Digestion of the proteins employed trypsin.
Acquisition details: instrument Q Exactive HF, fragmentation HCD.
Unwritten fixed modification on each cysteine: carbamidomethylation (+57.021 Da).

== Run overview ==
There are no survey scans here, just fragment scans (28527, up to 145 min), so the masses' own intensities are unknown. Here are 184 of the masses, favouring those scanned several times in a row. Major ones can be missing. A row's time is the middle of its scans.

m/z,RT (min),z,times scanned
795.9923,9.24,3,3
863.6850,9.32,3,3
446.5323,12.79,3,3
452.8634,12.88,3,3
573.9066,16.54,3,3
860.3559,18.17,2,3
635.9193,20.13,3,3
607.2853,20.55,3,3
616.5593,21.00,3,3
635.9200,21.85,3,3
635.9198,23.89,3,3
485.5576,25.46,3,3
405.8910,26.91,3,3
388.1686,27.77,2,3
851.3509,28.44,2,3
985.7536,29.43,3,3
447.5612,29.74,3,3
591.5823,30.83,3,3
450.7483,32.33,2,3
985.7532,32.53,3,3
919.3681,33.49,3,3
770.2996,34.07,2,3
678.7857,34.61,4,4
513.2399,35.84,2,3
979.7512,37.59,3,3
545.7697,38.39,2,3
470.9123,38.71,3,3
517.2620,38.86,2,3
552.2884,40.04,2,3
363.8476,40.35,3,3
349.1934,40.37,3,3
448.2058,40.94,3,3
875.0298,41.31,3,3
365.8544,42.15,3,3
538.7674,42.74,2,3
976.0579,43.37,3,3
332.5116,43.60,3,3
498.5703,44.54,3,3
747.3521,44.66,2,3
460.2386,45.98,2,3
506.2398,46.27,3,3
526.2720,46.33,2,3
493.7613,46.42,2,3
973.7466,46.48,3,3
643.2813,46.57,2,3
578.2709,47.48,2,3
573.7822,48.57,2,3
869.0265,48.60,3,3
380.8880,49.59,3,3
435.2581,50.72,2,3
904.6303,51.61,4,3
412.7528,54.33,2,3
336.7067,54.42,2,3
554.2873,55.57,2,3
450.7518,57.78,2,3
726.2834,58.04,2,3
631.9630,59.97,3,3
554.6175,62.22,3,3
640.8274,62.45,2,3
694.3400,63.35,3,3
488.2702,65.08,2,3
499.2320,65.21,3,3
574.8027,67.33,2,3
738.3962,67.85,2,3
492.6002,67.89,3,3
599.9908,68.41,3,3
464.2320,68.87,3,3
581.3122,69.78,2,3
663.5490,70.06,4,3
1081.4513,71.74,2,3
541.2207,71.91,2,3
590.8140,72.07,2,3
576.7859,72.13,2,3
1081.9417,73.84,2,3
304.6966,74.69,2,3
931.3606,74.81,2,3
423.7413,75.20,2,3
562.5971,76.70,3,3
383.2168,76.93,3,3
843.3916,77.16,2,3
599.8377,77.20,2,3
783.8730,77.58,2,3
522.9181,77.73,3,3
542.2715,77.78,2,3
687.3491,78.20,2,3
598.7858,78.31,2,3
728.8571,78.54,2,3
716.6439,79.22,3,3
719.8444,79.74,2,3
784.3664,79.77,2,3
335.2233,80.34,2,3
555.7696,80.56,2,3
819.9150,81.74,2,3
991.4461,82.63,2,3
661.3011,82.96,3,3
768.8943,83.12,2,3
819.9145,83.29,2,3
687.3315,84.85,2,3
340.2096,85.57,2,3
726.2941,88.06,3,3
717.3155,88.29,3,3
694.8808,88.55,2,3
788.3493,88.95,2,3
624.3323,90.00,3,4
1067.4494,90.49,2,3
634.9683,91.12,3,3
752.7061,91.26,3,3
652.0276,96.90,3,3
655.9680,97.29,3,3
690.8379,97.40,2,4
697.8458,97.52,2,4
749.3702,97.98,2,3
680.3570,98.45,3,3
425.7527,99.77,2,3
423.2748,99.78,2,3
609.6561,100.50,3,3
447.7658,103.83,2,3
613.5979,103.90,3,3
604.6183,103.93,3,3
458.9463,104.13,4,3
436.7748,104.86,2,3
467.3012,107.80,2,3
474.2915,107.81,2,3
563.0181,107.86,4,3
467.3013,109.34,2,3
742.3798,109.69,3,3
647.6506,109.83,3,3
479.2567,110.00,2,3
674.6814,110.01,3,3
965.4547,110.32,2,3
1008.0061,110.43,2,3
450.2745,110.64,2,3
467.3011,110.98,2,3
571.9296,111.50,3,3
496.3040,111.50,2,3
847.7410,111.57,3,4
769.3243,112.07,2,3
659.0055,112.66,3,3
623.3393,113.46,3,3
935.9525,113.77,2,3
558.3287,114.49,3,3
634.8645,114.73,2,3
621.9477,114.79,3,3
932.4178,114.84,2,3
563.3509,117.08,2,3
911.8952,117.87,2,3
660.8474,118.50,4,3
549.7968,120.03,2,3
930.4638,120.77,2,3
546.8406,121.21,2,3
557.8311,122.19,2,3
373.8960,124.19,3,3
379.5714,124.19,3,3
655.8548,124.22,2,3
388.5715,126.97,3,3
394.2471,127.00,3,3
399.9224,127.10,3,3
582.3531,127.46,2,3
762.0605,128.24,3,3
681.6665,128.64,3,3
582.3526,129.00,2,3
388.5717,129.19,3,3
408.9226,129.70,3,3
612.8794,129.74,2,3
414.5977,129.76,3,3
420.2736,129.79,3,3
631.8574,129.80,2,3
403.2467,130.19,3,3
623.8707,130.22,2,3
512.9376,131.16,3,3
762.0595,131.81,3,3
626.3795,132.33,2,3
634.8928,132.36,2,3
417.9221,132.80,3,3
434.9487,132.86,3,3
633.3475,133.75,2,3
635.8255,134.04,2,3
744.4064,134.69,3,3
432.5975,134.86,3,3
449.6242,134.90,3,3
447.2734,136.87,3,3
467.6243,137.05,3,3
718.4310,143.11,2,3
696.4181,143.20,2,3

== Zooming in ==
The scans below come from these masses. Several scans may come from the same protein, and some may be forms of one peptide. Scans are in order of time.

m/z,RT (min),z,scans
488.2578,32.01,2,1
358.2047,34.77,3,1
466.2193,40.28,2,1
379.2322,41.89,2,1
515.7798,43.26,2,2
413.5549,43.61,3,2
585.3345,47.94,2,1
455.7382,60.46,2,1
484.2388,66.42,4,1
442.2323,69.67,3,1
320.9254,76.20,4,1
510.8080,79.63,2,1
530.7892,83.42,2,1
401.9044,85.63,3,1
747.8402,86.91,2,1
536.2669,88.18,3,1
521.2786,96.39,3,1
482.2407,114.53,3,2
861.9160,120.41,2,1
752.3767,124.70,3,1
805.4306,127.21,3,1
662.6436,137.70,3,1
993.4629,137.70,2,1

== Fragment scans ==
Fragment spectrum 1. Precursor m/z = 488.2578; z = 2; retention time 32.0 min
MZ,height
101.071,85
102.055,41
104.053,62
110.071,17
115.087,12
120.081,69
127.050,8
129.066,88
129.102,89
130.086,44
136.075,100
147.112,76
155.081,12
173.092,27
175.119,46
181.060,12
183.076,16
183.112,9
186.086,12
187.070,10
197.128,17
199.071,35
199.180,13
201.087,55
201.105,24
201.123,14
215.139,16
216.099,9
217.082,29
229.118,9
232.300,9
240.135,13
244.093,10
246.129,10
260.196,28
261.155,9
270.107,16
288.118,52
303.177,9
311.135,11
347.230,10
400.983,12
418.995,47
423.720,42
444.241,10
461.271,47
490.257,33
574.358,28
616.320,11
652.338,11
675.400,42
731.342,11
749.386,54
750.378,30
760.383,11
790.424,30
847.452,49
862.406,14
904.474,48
Best hit: AGGDTINSIK
Est. probability: 0.99
Could also be: none
Marked peaks: 101.071 [a2] | 129.066 [b2] | 129.102 [y1-H2O] | 130.086 [y1-NH3] | 147.112 [y1] | 186.086 [b3] | 260.196 [y2] | 347.230 [y3] | 444.241 [y4-NH3] | 461.271 [y4] | 574.358 [y5] | 675.400 [y6] | 790.424 [y7] | 847.452 [y8] | 904.474 [y9]

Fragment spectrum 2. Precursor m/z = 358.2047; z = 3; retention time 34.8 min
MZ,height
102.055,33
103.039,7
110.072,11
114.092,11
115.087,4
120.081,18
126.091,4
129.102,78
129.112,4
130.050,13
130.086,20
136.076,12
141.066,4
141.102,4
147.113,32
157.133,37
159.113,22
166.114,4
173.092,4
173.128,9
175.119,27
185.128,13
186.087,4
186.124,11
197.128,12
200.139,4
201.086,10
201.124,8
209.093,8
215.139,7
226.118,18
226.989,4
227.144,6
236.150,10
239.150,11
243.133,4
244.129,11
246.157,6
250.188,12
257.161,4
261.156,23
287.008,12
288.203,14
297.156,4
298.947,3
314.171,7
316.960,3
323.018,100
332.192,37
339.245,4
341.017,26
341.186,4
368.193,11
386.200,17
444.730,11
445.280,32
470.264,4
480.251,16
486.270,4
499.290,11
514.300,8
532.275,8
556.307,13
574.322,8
Best hit: GKAELELANK
Est. probability: 0.99
Could also be: none
Marked peaks: 102.055 [Imm-E] | 120.081 [b3-H2O++] | 129.102 [y1-H2O] | 130.086 [y1-NH3] | 147.113 [y1] | 186.124 [b2] | 239.150 [b3-H2O] | 244.129 [y2-NH3] | 257.161 [b3] | 261.156 [y2] | 314.171 [internal AEL] | 332.192 [y3] | 368.193 [b4-H2O] | 386.200 [b4] | 445.280 [y4] | 499.290 [b5] | 556.307 [y5-H2O] | 574.322 [y5]

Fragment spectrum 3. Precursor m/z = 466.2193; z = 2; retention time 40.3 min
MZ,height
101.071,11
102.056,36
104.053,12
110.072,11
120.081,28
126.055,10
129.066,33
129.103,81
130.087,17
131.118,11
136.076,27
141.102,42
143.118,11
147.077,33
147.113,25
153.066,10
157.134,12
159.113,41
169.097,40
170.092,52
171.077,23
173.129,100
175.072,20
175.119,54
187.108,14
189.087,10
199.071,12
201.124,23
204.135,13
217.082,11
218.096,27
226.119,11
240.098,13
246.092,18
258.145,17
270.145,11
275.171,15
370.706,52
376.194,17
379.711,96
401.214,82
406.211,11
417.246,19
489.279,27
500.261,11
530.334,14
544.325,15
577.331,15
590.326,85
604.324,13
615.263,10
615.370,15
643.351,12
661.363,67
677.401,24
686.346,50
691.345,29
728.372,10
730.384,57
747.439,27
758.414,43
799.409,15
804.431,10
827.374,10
Best hit: NMGLDPER
Est. probability: 0.90
Could also be: none
Marked peaks: 102.056 [Imm-E] | 104.053 [Imm-M] | 175.119 [y1] | 218.096 [a2] | 246.092 [b2] | 401.214 [y3] | 686.346 [y6]

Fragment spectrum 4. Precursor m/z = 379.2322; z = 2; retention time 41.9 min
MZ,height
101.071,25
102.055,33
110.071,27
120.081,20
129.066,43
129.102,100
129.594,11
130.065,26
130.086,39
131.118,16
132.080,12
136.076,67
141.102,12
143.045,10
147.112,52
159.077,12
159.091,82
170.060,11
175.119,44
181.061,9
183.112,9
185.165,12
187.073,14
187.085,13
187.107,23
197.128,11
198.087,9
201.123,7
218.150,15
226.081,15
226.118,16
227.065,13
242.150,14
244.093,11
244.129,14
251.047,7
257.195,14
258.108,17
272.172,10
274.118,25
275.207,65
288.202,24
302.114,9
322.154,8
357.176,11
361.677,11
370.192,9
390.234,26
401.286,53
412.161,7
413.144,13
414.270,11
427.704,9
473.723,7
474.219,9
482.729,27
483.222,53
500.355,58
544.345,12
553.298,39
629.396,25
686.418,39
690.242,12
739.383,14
Best hit: AGEVLIR
Est. probability: 0.99
Could also be: none
Marked peaks: 101.071 [a2] | 102.055 [Imm-E] | 129.066 [b2] | 175.119 [y1] | 258.108 [b3] | 288.202 [y2] | 357.176 [b4] | 401.286 [y3] | 500.355 [y4] | 629.396 [y5] | 686.418 [y6]

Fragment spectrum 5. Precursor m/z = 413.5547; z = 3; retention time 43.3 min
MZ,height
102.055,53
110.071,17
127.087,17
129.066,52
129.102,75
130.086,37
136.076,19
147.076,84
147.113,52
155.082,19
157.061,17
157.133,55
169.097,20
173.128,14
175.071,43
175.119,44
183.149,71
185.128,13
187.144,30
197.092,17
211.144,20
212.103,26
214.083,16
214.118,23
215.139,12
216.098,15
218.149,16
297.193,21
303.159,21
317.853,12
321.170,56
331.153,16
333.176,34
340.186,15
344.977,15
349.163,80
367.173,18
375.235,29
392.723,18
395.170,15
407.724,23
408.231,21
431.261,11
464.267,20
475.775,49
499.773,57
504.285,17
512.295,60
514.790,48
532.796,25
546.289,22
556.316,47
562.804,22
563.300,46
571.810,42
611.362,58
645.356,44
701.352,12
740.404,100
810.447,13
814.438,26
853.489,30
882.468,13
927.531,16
Best hit: SSGGPIEVHTVR
Est. probability: 0.99
Could also be: none
Marked peaks: 102.055 [Imm-E] | 110.071 [Imm-H] | 147.076 [a2] | 157.061 [b2-H2O] | 175.071 [b2] | 175.119 [y1] | 212.103 [internal GGP] | 214.083 [b3-H2O] | 340.186 [internal PIE] | 375.235 [y3] | 475.775 [y8++] | 504.285 [y9++] | 512.295 [y4] | 532.796 [y10++] | 611.362 [y5] | 740.404 [y6] | 853.489 [y7]

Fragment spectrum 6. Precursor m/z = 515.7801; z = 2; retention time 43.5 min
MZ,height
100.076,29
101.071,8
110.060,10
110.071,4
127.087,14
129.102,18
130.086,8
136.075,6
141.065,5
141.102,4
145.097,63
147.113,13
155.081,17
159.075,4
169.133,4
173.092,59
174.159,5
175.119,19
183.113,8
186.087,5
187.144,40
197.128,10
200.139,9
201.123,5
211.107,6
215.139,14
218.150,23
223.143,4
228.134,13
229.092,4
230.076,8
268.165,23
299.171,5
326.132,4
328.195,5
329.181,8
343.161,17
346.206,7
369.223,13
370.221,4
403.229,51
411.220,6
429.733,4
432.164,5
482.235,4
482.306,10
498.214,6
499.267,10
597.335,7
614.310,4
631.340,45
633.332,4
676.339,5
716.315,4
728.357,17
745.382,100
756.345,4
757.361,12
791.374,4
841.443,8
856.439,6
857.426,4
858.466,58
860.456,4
Best hit: ATLNDLGQAK
Est. probability: 0.99
Could also be: none
Marked peaks: 101.071 [Imm-Q] | 129.102 [y1-H2O] | 130.086 [y1-NH3] | 145.097 [a2] | 147.113 [y1] | 155.081 [b2-H2O] | 173.092 [b2] | 186.087 [internal GQ] | 187.144 [internal TL-CO] | 197.128 [internal TL-H2O] | 200.139 [y2-H2O] | 201.123 [y2-NH3] | 215.139 [internal TL] | 218.150 [y2] | 228.134 [internal LN] | 230.076 [internal ND] | 268.165 [b3-H2O] | 299.171 [internal LGQ] | 328.195 [y3-H2O] | 329.181 [y3-NH3] | 343.161 [internal LND] | 346.206 [y3] | 403.229 [y4] | 429.733 [y8++] | 498.214 [b5-NH3] | 614.310 [y6-NH3] | 631.340 [y6] | 728.357 [y7-NH3] | 745.382 [y7] | 841.443 [y8-NH3] | 858.466 [y8]
Probably mixed in: TAVCDIPPR, 2+, precursor 514.76. Ions: 175.119 [y1] | 369.223 [y3] | 482.306 [y4] | 597.335 [y5] | 757.361 [y6]

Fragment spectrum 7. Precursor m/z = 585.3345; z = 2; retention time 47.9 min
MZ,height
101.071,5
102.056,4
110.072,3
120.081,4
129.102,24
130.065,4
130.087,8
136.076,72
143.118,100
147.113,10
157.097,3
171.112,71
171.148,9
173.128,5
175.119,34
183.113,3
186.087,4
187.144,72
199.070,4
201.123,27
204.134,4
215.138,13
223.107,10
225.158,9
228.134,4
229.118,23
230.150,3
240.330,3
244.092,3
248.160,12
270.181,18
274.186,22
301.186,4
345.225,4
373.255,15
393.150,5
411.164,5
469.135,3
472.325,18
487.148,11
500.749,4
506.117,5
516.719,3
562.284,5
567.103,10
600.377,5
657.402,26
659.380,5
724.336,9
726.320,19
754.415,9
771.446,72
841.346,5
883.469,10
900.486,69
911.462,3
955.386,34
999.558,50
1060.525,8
Best hit: AVVENGQVVVR
Est. probability: 0.99
Could also be: none
Marked peaks: 101.071 [Imm-Q] | 102.056 [Imm-E] | 143.118 [a2] | 171.112 [b2] | 175.119 [y1] | 186.087 [internal GQ] | 201.123 [internal VE-CO] | 228.134 [internal QV] | 229.118 [internal VE] | 244.092 [internal EN] | 270.181 [b3] | 274.186 [y2] | 373.255 [y3] | 472.325 [y4] | 600.377 [y5] | 657.402 [y6] | 754.415 [y7-NH3] | 771.446 [y7] | 883.469 [y8-NH3] | 900.486 [y8] | 999.558 [y9]

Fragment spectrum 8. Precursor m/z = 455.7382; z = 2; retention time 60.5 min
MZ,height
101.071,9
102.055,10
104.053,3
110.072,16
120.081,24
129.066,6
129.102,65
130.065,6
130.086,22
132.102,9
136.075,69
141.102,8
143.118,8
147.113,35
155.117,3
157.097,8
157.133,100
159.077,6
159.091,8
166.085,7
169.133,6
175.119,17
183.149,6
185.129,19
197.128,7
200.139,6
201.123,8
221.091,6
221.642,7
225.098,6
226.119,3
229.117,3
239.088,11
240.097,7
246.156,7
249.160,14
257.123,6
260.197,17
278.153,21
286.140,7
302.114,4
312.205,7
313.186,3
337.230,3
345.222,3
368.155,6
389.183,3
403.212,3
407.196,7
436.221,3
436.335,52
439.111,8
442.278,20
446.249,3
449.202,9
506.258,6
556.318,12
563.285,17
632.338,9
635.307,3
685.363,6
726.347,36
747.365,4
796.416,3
Best hit: AIYGVEMK
Est. probability: 0.99
Could also be: none
Marked peaks: 102.055 [Imm-E] | 104.053 [Imm-M] | 129.102 [y1-H2O] | 130.086 [y1-NH3] | 136.075 [Imm-Y] | 147.113 [y1] | 157.097 [internal GV] | 157.133 [a2] | 185.129 [b2] | 201.123 [internal VE-CO] | 221.091 [internal YG] | 229.117 [internal VE] | 278.153 [y2] | 286.140 [internal GVE] | 389.183 [y3-H2O] | 407.196 [y3] | 449.202 [internal YGVE] | 506.258 [y4] | 563.285 [y5] | 726.347 [y6]

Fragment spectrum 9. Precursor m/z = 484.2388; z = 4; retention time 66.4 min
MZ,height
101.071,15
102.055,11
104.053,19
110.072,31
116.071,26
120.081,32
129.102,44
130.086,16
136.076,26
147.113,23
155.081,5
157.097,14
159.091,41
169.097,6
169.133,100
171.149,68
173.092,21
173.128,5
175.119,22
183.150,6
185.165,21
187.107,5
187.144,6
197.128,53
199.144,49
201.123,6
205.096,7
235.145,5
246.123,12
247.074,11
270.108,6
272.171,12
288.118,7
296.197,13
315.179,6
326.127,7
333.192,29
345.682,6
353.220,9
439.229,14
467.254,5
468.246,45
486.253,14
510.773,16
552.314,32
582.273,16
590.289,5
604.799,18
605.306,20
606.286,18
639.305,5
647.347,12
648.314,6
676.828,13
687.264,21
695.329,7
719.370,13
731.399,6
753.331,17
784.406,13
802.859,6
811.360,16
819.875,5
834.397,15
Best hit: PVVGDNGSGMHVHQSVWK
Est. probability: 0.99
Could also be: none
Marked peaks: 101.071 [Imm-Q] | 104.053 [Imm-M] | 110.072 [Imm-H] | 129.102 [y1-H2O] | 130.086 [y1-NH3] | 147.113 [y1] | 157.097 [internal VG] | 159.091 [Imm-W] | 169.097 [internal SV-H2O] | 169.133 [a2] | 171.149 [internal VV-CO] | 187.107 [internal SV] | 197.128 [b2] | 199.144 [internal VV] | 296.197 [b3] | 315.179 [y5-H2O++] | 326.127 [internal GMH] | 333.192 [y2] | 353.220 [b4] | 468.246 [b5] | 510.773 [y8++] | 604.799 [y10++] | 605.306 [y10++ 13C] | 639.305 [b7] | 647.347 [y5] | 648.314 [y11++] | 676.828 [y12++] | 784.406 [y6] | 811.360 [y15-NH3++] | 819.875 [y15++]

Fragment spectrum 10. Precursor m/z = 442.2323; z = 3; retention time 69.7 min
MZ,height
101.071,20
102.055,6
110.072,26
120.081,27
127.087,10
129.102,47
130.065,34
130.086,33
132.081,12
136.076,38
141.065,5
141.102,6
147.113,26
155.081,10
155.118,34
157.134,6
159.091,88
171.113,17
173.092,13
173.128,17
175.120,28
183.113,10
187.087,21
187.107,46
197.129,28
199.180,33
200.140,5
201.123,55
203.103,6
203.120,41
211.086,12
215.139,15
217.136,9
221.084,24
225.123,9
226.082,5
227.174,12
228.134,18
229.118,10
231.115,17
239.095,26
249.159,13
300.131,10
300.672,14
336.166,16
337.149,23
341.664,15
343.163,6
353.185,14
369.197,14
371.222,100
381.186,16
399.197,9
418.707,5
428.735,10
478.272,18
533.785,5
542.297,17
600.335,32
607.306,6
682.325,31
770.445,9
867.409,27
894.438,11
Best hit: VMLLGGAPTDGHR with an M+1 precursor
Est. probability: 0.45
Could also be: something unlisted, 0.55
Marked peaks: 110.072 [Imm-H] | 175.120 [y1] | 203.120 [a2] | 231.115 [b2] | 341.664 [y6++] | 369.197 [y3] | 682.325 [y6] | 867.409 [y9]

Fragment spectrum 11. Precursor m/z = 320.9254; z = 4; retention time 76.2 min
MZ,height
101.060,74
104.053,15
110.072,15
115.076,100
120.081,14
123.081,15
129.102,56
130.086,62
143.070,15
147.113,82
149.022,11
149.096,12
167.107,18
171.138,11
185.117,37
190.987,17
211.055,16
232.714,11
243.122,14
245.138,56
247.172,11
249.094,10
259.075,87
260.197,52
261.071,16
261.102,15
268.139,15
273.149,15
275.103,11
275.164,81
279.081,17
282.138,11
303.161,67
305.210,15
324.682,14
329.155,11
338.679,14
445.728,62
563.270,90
Best hit: DGRPHIVDMIK
Est. probability: 0.99
Could also be: none
Marked peaks: 104.053 [Imm-M] | 110.072 [Imm-H] | 129.102 [y1-H2O] | 130.086 [y1-NH3] | 147.113 [y1] | 260.197 [y2] | 282.138 [b5++] | 329.155 [b3] | 338.679 [b6++] | 445.728 [b8++] | 563.270 [b5]

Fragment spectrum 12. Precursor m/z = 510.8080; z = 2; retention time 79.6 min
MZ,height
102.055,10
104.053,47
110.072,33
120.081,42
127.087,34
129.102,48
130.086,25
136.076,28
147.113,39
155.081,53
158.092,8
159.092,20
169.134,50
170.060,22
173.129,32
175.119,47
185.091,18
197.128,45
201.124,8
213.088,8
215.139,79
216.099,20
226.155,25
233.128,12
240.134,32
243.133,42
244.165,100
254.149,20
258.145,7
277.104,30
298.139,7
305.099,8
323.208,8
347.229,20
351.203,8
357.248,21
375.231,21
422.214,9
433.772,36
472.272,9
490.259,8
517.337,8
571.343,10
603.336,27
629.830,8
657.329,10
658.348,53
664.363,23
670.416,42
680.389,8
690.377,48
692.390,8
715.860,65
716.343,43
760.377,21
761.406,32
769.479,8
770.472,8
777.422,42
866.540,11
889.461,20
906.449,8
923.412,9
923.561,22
Best hit: PGPVVVDIPK
Est. probability: 0.99
Could also be: none
Marked peaks: 127.087 [a2] | 129.102 [y1-H2O] | 130.086 [y1-NH3] | 147.113 [y1] | 155.081 [b2] | 226.155 [y2-H2O] | 244.165 [y2] | 254.149 [internal GPV] | 323.208 [a4] | 351.203 [b4] | 357.248 [y3] | 433.772 [y8++] | 472.272 [y4] | 571.343 [y5] | 664.363 [b7] | 670.416 [y6] | 769.479 [y7] | 866.540 [y8] | 923.561 [y9]

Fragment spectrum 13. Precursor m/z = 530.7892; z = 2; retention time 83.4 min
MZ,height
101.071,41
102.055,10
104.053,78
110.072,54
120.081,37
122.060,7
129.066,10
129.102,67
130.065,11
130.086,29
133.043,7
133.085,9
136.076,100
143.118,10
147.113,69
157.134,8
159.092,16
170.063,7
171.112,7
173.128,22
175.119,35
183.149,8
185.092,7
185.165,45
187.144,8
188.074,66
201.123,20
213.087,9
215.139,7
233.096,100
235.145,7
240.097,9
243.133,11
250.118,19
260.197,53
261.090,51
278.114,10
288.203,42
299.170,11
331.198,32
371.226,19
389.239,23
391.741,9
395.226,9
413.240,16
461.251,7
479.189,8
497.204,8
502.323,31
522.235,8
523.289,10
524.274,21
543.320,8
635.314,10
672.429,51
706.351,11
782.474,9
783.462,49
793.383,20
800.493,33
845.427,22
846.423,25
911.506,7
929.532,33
Best hit: MEQGLLEIK
Est. probability: 0.99
Could also be: none
Marked peaks: 101.071 [Imm-Q] | 102.055 [Imm-E] | 104.053 [Imm-M] | 129.102 [y1-H2O] | 130.086 [y1-NH3] | 143.118 [internal GL-CO] | 147.113 [y1] | 171.112 [internal GL] | 215.139 [internal LE-CO] | 233.096 [a2] | 243.133 [internal LE] | 260.197 [y2] | 261.090 [b2] | 299.170 [internal QGL] | 371.226 [y3-H2O] | 389.239 [y3] | 391.741 [y7-H2O++] | 413.240 [internal GLLE] | 502.323 [y4] | 672.429 [y6] | 782.474 [y7-H2O] | 783.462 [y7-NH3] | 800.493 [y7] | 929.532 [y8]

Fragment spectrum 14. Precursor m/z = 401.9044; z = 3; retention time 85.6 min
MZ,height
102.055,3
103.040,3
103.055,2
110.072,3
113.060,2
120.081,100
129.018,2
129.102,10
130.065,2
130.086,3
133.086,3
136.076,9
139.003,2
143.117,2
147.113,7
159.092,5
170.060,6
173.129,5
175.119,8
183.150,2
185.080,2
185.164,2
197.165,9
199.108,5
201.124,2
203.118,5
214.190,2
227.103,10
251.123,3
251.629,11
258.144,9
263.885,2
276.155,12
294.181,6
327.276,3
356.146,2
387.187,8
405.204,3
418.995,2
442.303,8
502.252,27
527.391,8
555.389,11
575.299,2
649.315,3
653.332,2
Best hit: KITVLFPEEK
Est. probability: 0.99
Could also be: none
Marked peaks: 102.055 [Imm-E] | 120.081 [Imm-F] | 129.102 [y1-H2O] | 130.086 [y1-NH3] | 147.113 [y1] | 173.129 [internal TV-CO] | 199.108 [internal PE-CO] | 201.124 [internal TV] | 214.190 [a2] | 227.103 [internal PE] | 251.629 [y4++] | 258.144 [y2-H2O] | 276.155 [y2] | 356.146 [internal PEE] | 387.187 [y3-H2O] | 405.204 [y3] | 442.303 [b4] | 502.252 [y4] | 527.391 [a5] | 555.389 [b5] | 649.315 [y5]

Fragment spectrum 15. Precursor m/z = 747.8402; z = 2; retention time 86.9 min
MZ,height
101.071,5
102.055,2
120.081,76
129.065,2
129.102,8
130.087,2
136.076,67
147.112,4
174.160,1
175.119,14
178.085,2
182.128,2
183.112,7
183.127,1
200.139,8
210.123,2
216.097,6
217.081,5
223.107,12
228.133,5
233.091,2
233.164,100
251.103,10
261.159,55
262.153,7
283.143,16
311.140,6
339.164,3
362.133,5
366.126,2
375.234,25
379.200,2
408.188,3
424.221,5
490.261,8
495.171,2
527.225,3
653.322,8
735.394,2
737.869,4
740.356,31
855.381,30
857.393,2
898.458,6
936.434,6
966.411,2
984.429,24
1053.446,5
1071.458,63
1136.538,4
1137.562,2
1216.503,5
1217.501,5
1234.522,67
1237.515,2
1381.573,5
Best hit: LFYSEDSYDLSR
Est. probability: 0.99
Could also be: none
Marked peaks: 102.055 [Imm-E] | 120.081 [Imm-F] | 136.076 [Imm-Y] | 175.119 [y1] | 217.081 [internal SE] | 223.107 [internal YS-CO] | 233.091 [internal YS-H2O] | 233.164 [a2] | 251.103 [internal YS] | 261.159 [b2] | 262.153 [y2] | 283.143 [internal FY-CO] | 311.140 [internal FY] | 366.126 [internal DSY] | 375.234 [y3] | 424.221 [b3] | 490.261 [y4] | 495.171 [internal YSED] | 527.225 [y9-H2O++] | 653.322 [y5] | 740.356 [y6] | 855.381 [y7] | 966.411 [y8-H2O] | 984.429 [y8] | 1053.446 [y9-H2O] | 1071.458 [y9] | 1216.503 [y10-H2O] | 1217.501 [y10-NH3] | 1234.522 [y10] | 1381.573 [y11]

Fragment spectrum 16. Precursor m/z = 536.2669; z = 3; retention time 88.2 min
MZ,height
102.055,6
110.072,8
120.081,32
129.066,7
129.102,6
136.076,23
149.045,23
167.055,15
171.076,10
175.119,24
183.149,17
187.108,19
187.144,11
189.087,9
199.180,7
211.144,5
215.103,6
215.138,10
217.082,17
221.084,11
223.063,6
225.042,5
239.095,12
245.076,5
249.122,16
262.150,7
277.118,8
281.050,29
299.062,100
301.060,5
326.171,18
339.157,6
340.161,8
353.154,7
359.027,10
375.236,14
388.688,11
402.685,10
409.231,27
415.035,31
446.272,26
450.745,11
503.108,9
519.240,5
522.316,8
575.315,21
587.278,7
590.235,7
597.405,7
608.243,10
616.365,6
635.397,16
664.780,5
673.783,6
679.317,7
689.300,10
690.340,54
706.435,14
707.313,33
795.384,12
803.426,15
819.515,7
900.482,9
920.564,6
Best hit: YGHSYVPLDEALSR
Est. probability: 0.99
Could also be: none
Marked peaks: 102.055 [Imm-E] | 110.072 [Imm-H] | 136.076 [Imm-Y] | 175.119 [y1] | 262.150 [y2] | 326.171 [internal PLD] | 375.236 [y3] | 402.685 [b7++] | 446.272 [y4] | 450.745 [y8++] | 575.315 [y5] | 590.235 [b5-H2O] | 608.243 [b5] | 679.317 [a6] | 689.300 [b6-H2O] | 690.340 [y6] | 707.313 [b6] | 803.426 [y7] | 900.482 [y8]

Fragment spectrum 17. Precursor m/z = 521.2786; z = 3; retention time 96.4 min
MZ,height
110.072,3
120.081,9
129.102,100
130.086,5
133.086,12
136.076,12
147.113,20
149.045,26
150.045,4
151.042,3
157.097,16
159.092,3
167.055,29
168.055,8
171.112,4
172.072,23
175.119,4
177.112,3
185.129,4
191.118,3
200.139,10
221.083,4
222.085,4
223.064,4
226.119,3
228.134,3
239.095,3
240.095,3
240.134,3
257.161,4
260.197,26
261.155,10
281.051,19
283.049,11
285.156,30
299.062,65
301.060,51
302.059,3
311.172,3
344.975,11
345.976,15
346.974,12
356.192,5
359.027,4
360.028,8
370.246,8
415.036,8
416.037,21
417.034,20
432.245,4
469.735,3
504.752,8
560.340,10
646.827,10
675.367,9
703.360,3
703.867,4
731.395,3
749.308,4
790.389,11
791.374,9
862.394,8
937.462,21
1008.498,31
Best hit: GVIGNIAFDDKGDLK
Est. probability: 0.99
Could also be: none
Marked peaks: 120.081 [Imm-F] | 129.102 [a2] | 130.086 [y1-NH3] | 147.113 [y1] | 157.097 [b2] | 260.197 [y2] | 285.156 [internal IGN] | 356.192 [internal GNIA] | 432.245 [y4] | 504.752 [y9++] | 560.340 [y5] | 646.827 [y12++] | 675.367 [y6] | 790.389 [y7] | 937.462 [y8] | 1008.498 [y9]

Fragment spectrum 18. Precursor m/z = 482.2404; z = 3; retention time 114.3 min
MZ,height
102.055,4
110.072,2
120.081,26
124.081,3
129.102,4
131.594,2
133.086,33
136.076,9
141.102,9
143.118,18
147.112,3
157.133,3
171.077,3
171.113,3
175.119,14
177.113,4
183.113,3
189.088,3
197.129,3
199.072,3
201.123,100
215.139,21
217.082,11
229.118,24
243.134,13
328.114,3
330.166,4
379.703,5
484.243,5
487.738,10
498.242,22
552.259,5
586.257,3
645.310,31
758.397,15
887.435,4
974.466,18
Best hit: DLLESELFGHER
Est. probability: 0.99
Could also be: none
Marked peaks: 102.055 [Imm-E] | 110.072 [Imm-H] | 120.081 [Imm-F] | 175.119 [y1] | 189.088 [internal ES-CO] | 199.072 [internal ES-H2O] | 201.123 [a2] | 215.139 [internal LE-CO] | 217.082 [internal ES] | 229.118 [b2] | 243.134 [internal LE] | 330.166 [internal LES] | 379.703 [y6++] | 487.738 [y8++] | 498.242 [y4] | 552.259 [y9++] | 645.310 [y5] | 758.397 [y6] | 887.435 [y7] | 974.466 [y8]

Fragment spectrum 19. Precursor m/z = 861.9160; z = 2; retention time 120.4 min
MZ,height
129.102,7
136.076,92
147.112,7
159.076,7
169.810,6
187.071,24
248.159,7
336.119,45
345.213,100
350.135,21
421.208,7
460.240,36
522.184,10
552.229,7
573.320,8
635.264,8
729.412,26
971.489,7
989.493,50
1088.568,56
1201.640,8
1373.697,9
Best hit: GEYGDLVEMGVLDPTK
Est. probability: 0.99
Could also be: none
Marked peaks: 129.102 [y1-H2O] | 136.076 [Imm-Y] | 147.112 [y1] | 159.076 [a2] | 187.071 [b2] | 248.159 [y2] | 336.119 [internal YGD] | 345.213 [y3] | 350.135 [b3] | 460.240 [y4] | 522.184 [b5] | 573.320 [y5] | 635.264 [b6] | 729.412 [y7] | 971.489 [y9-H2O] | 989.493 [y9] | 1088.568 [y10] | 1201.640 [y11] | 1373.697 [y13]

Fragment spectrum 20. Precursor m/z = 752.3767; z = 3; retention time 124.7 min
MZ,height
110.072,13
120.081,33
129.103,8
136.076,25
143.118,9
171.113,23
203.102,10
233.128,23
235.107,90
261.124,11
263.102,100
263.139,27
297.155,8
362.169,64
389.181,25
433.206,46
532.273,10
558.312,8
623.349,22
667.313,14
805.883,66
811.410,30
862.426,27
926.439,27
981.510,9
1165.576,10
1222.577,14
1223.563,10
Best hit: DFVAVLPYQGPAAN[Deamidated]GMPELHK
Est. probability: 0.98
Could also be: none
Marked peaks: 110.072 [Imm-H] | 120.081 [Imm-F] | 129.103 [y1-H2O] | 136.076 [Imm-Y] | 143.118 [internal VA-CO] | 171.113 [internal VA] | 233.128 [internal PY-CO] | 235.107 [a2] | 261.124 [internal PY] | 263.102 [b2] | 297.155 [internal GPAA] | 362.169 [b3] | 389.181 [internal PYQ] | 433.206 [b4] | 532.273 [b5] | 623.349 [y5] | 667.313 [y13-NH3++] | 805.883 [y15++] | 811.410 [y7] | 862.426 [y16++] | 926.439 [y8] | 1165.576 [y11] | 1222.577 [y12]

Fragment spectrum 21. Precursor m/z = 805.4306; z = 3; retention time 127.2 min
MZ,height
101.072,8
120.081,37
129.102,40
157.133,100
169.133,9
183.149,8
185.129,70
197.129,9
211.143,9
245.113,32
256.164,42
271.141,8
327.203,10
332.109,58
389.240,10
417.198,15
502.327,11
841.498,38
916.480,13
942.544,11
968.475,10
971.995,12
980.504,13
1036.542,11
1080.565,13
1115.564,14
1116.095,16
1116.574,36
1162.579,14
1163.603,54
Best hit: ALAAQQAGEFKDEITPIEIIEK
Est. probability: 0.90
Could also be: none
Marked peaks: 101.072 [Imm-Q] | 120.081 [Imm-F] | 129.102 [y1-H2O] | 157.133 [a2] | 183.149 [internal PI-CO] | 185.129 [b2] | 211.143 [internal PI] | 256.164 [b3] | 271.141 [internal AAQ] | 327.203 [b4] | 389.240 [y3] | 502.327 [y4] | 841.498 [y7] | 916.480 [y16++] | 942.544 [y8] | 971.995 [y17-NH3++] | 980.504 [y17++] | 1115.564 [b11] | 1163.603 [y21-NH3++]

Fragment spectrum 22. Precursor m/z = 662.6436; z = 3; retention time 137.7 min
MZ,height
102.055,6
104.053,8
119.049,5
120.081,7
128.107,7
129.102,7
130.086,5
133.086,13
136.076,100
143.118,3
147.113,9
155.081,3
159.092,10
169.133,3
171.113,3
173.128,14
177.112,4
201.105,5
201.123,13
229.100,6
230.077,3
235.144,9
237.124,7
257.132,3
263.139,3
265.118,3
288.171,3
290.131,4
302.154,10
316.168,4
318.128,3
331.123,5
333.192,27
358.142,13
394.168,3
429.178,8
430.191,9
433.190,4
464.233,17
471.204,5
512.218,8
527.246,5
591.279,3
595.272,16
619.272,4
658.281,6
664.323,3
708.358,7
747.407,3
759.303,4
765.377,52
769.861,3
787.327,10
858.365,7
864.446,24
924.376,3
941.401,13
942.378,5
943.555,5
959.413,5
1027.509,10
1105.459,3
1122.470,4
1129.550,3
Best hit: VTNDPMEATYVGIMMWK
Est. probability: 0.99
Could also be: none
Marked peaks: 102.055 [Imm-E] | 104.053 [Imm-M] | 129.102 [y1-H2O] | 130.086 [y1-NH3] | 136.076 [Imm-Y] | 143.118 [internal GI-CO] | 147.113 [y1] | 159.092 [Imm-W] | 171.113 [internal GI] | 173.128 [a2] | 201.105 [internal PM-CO] | 201.123 [b2] | 229.100 [internal PM] | 230.077 [internal ND] | 235.144 [internal YV-CO] | 237.124 [internal TY-CO] | 263.139 [internal YV] | 265.118 [internal TY] | 290.131 [internal MW-CO] | 302.154 [internal GIM] | 316.168 [y2-NH3] | 318.128 [internal MW] | 331.123 [internal TND] | 333.192 [y2] | 358.142 [internal PME] | 429.178 [internal PMEA] | 430.191 [b4] | 433.190 [internal GIMM] | 464.233 [y3] | 527.246 [b5] | 595.272 [y4] | 658.281 [b6] | 708.358 [y5] | 765.377 [y6] | 769.861 [y13-H2O++] | 787.327 [b7] | 858.365 [b8] | 864.446 [y7] | 941.401 [b9-H2O] | 942.378 [b9-NH3] | 959.413 [b9] | 1027.509 [y8] | 1105.459 [b10-NH3] | 1122.470 [b10]

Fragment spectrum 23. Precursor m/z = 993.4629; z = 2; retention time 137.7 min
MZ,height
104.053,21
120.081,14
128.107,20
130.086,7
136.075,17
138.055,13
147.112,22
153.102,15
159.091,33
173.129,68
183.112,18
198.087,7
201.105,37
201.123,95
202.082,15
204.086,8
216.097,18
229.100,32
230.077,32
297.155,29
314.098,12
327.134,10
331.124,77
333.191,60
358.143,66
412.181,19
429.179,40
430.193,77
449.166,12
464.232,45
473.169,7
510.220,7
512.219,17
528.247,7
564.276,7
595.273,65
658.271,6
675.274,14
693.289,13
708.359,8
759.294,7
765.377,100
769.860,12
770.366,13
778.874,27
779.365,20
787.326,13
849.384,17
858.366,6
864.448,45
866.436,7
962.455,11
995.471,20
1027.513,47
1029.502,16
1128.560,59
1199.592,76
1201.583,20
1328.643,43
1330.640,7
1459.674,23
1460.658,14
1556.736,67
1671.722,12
Same neutral mass as scan 22, in a different charge state and at about the same time. Recurring here: scan 22's y1, y2, y3, y4, y5, y6, y7 and y8.
Best hit: VTNDPMEATYVGIMMWK
Est. probability: 0.99
Could also be: none
Marked peaks: 104.053 [Imm-M] | 130.086 [y1-NH3] | 136.075 [Imm-Y] | 147.112 [y1] | 159.091 [Imm-W] | 173.129 [a2] | 183.112 [b2-H2O] | 198.087 [internal TN-H2O] | 201.105 [internal PM-CO] | 201.123 [b2] | 202.082 [internal ND-CO] | 216.097 [internal TN] | 229.100 [internal PM] | 230.077 [internal ND] | 297.155 [b3-H2O] | 331.124 [internal TND] | 333.191 [y2] | 358.143 [internal PME] | 412.181 [b4-H2O] | 429.179 [internal PMEA] | 430.193 [b4] | 449.166 [internal MMW] | 464.232 [y3] | 473.169 [internal DPME] | 510.220 [b5-NH3] | 595.273 [y4] | 693.289 [internal PMEATY] | 708.359 [y5] | 765.377 [y6] | 769.860 [y13-H2O++] | 770.366 [y13-NH3++] | 778.874 [y13++] | 787.326 [b7] | 858.366 [b8] | 864.448 [y7] | 1027.513 [y8] | 1128.560 [y9] | 1199.592 [y10] | 1328.643 [y11] | 1459.674 [y12] | 1556.736 [y13]

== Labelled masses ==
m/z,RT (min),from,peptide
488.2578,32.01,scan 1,AGGDTINSIK
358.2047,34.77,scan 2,GKAELELANK
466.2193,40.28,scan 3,NMGLDPER
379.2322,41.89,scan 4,AGEVLIR
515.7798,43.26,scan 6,ATLNDLGQAK
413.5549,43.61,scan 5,SSGGPIEVHTVR
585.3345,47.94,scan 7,AVVENGQVVVR
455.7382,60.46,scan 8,AIYGVEMK
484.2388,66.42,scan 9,PVVGDNGSGMHVHQSVWK
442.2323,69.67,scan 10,VMLLGGAPTDGHR with an M+1 precursor (only a guess)
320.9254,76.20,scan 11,DGRPHIVDMIK
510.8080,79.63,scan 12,PGPVVVDIPK
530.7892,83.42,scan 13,MEQGLLEIK
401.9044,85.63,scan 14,KITVLFPEEK
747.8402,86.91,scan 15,LFYSEDSYDLSR
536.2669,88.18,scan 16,YGHSYVPLDEALSR
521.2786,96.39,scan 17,GVIGNIAFDDKGDLK
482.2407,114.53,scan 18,DLLESELFGHER
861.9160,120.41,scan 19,GEYGDLVEMGVLDPTK
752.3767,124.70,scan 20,DFVAVLPYQGPAAN[Deamidated]GMPELHK
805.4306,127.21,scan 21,ALAAQQAGEFKDEITPIEIIEK
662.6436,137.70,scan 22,VTNDPMEATYVGIMMWK
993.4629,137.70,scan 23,VTNDPMEATYVGIMMWK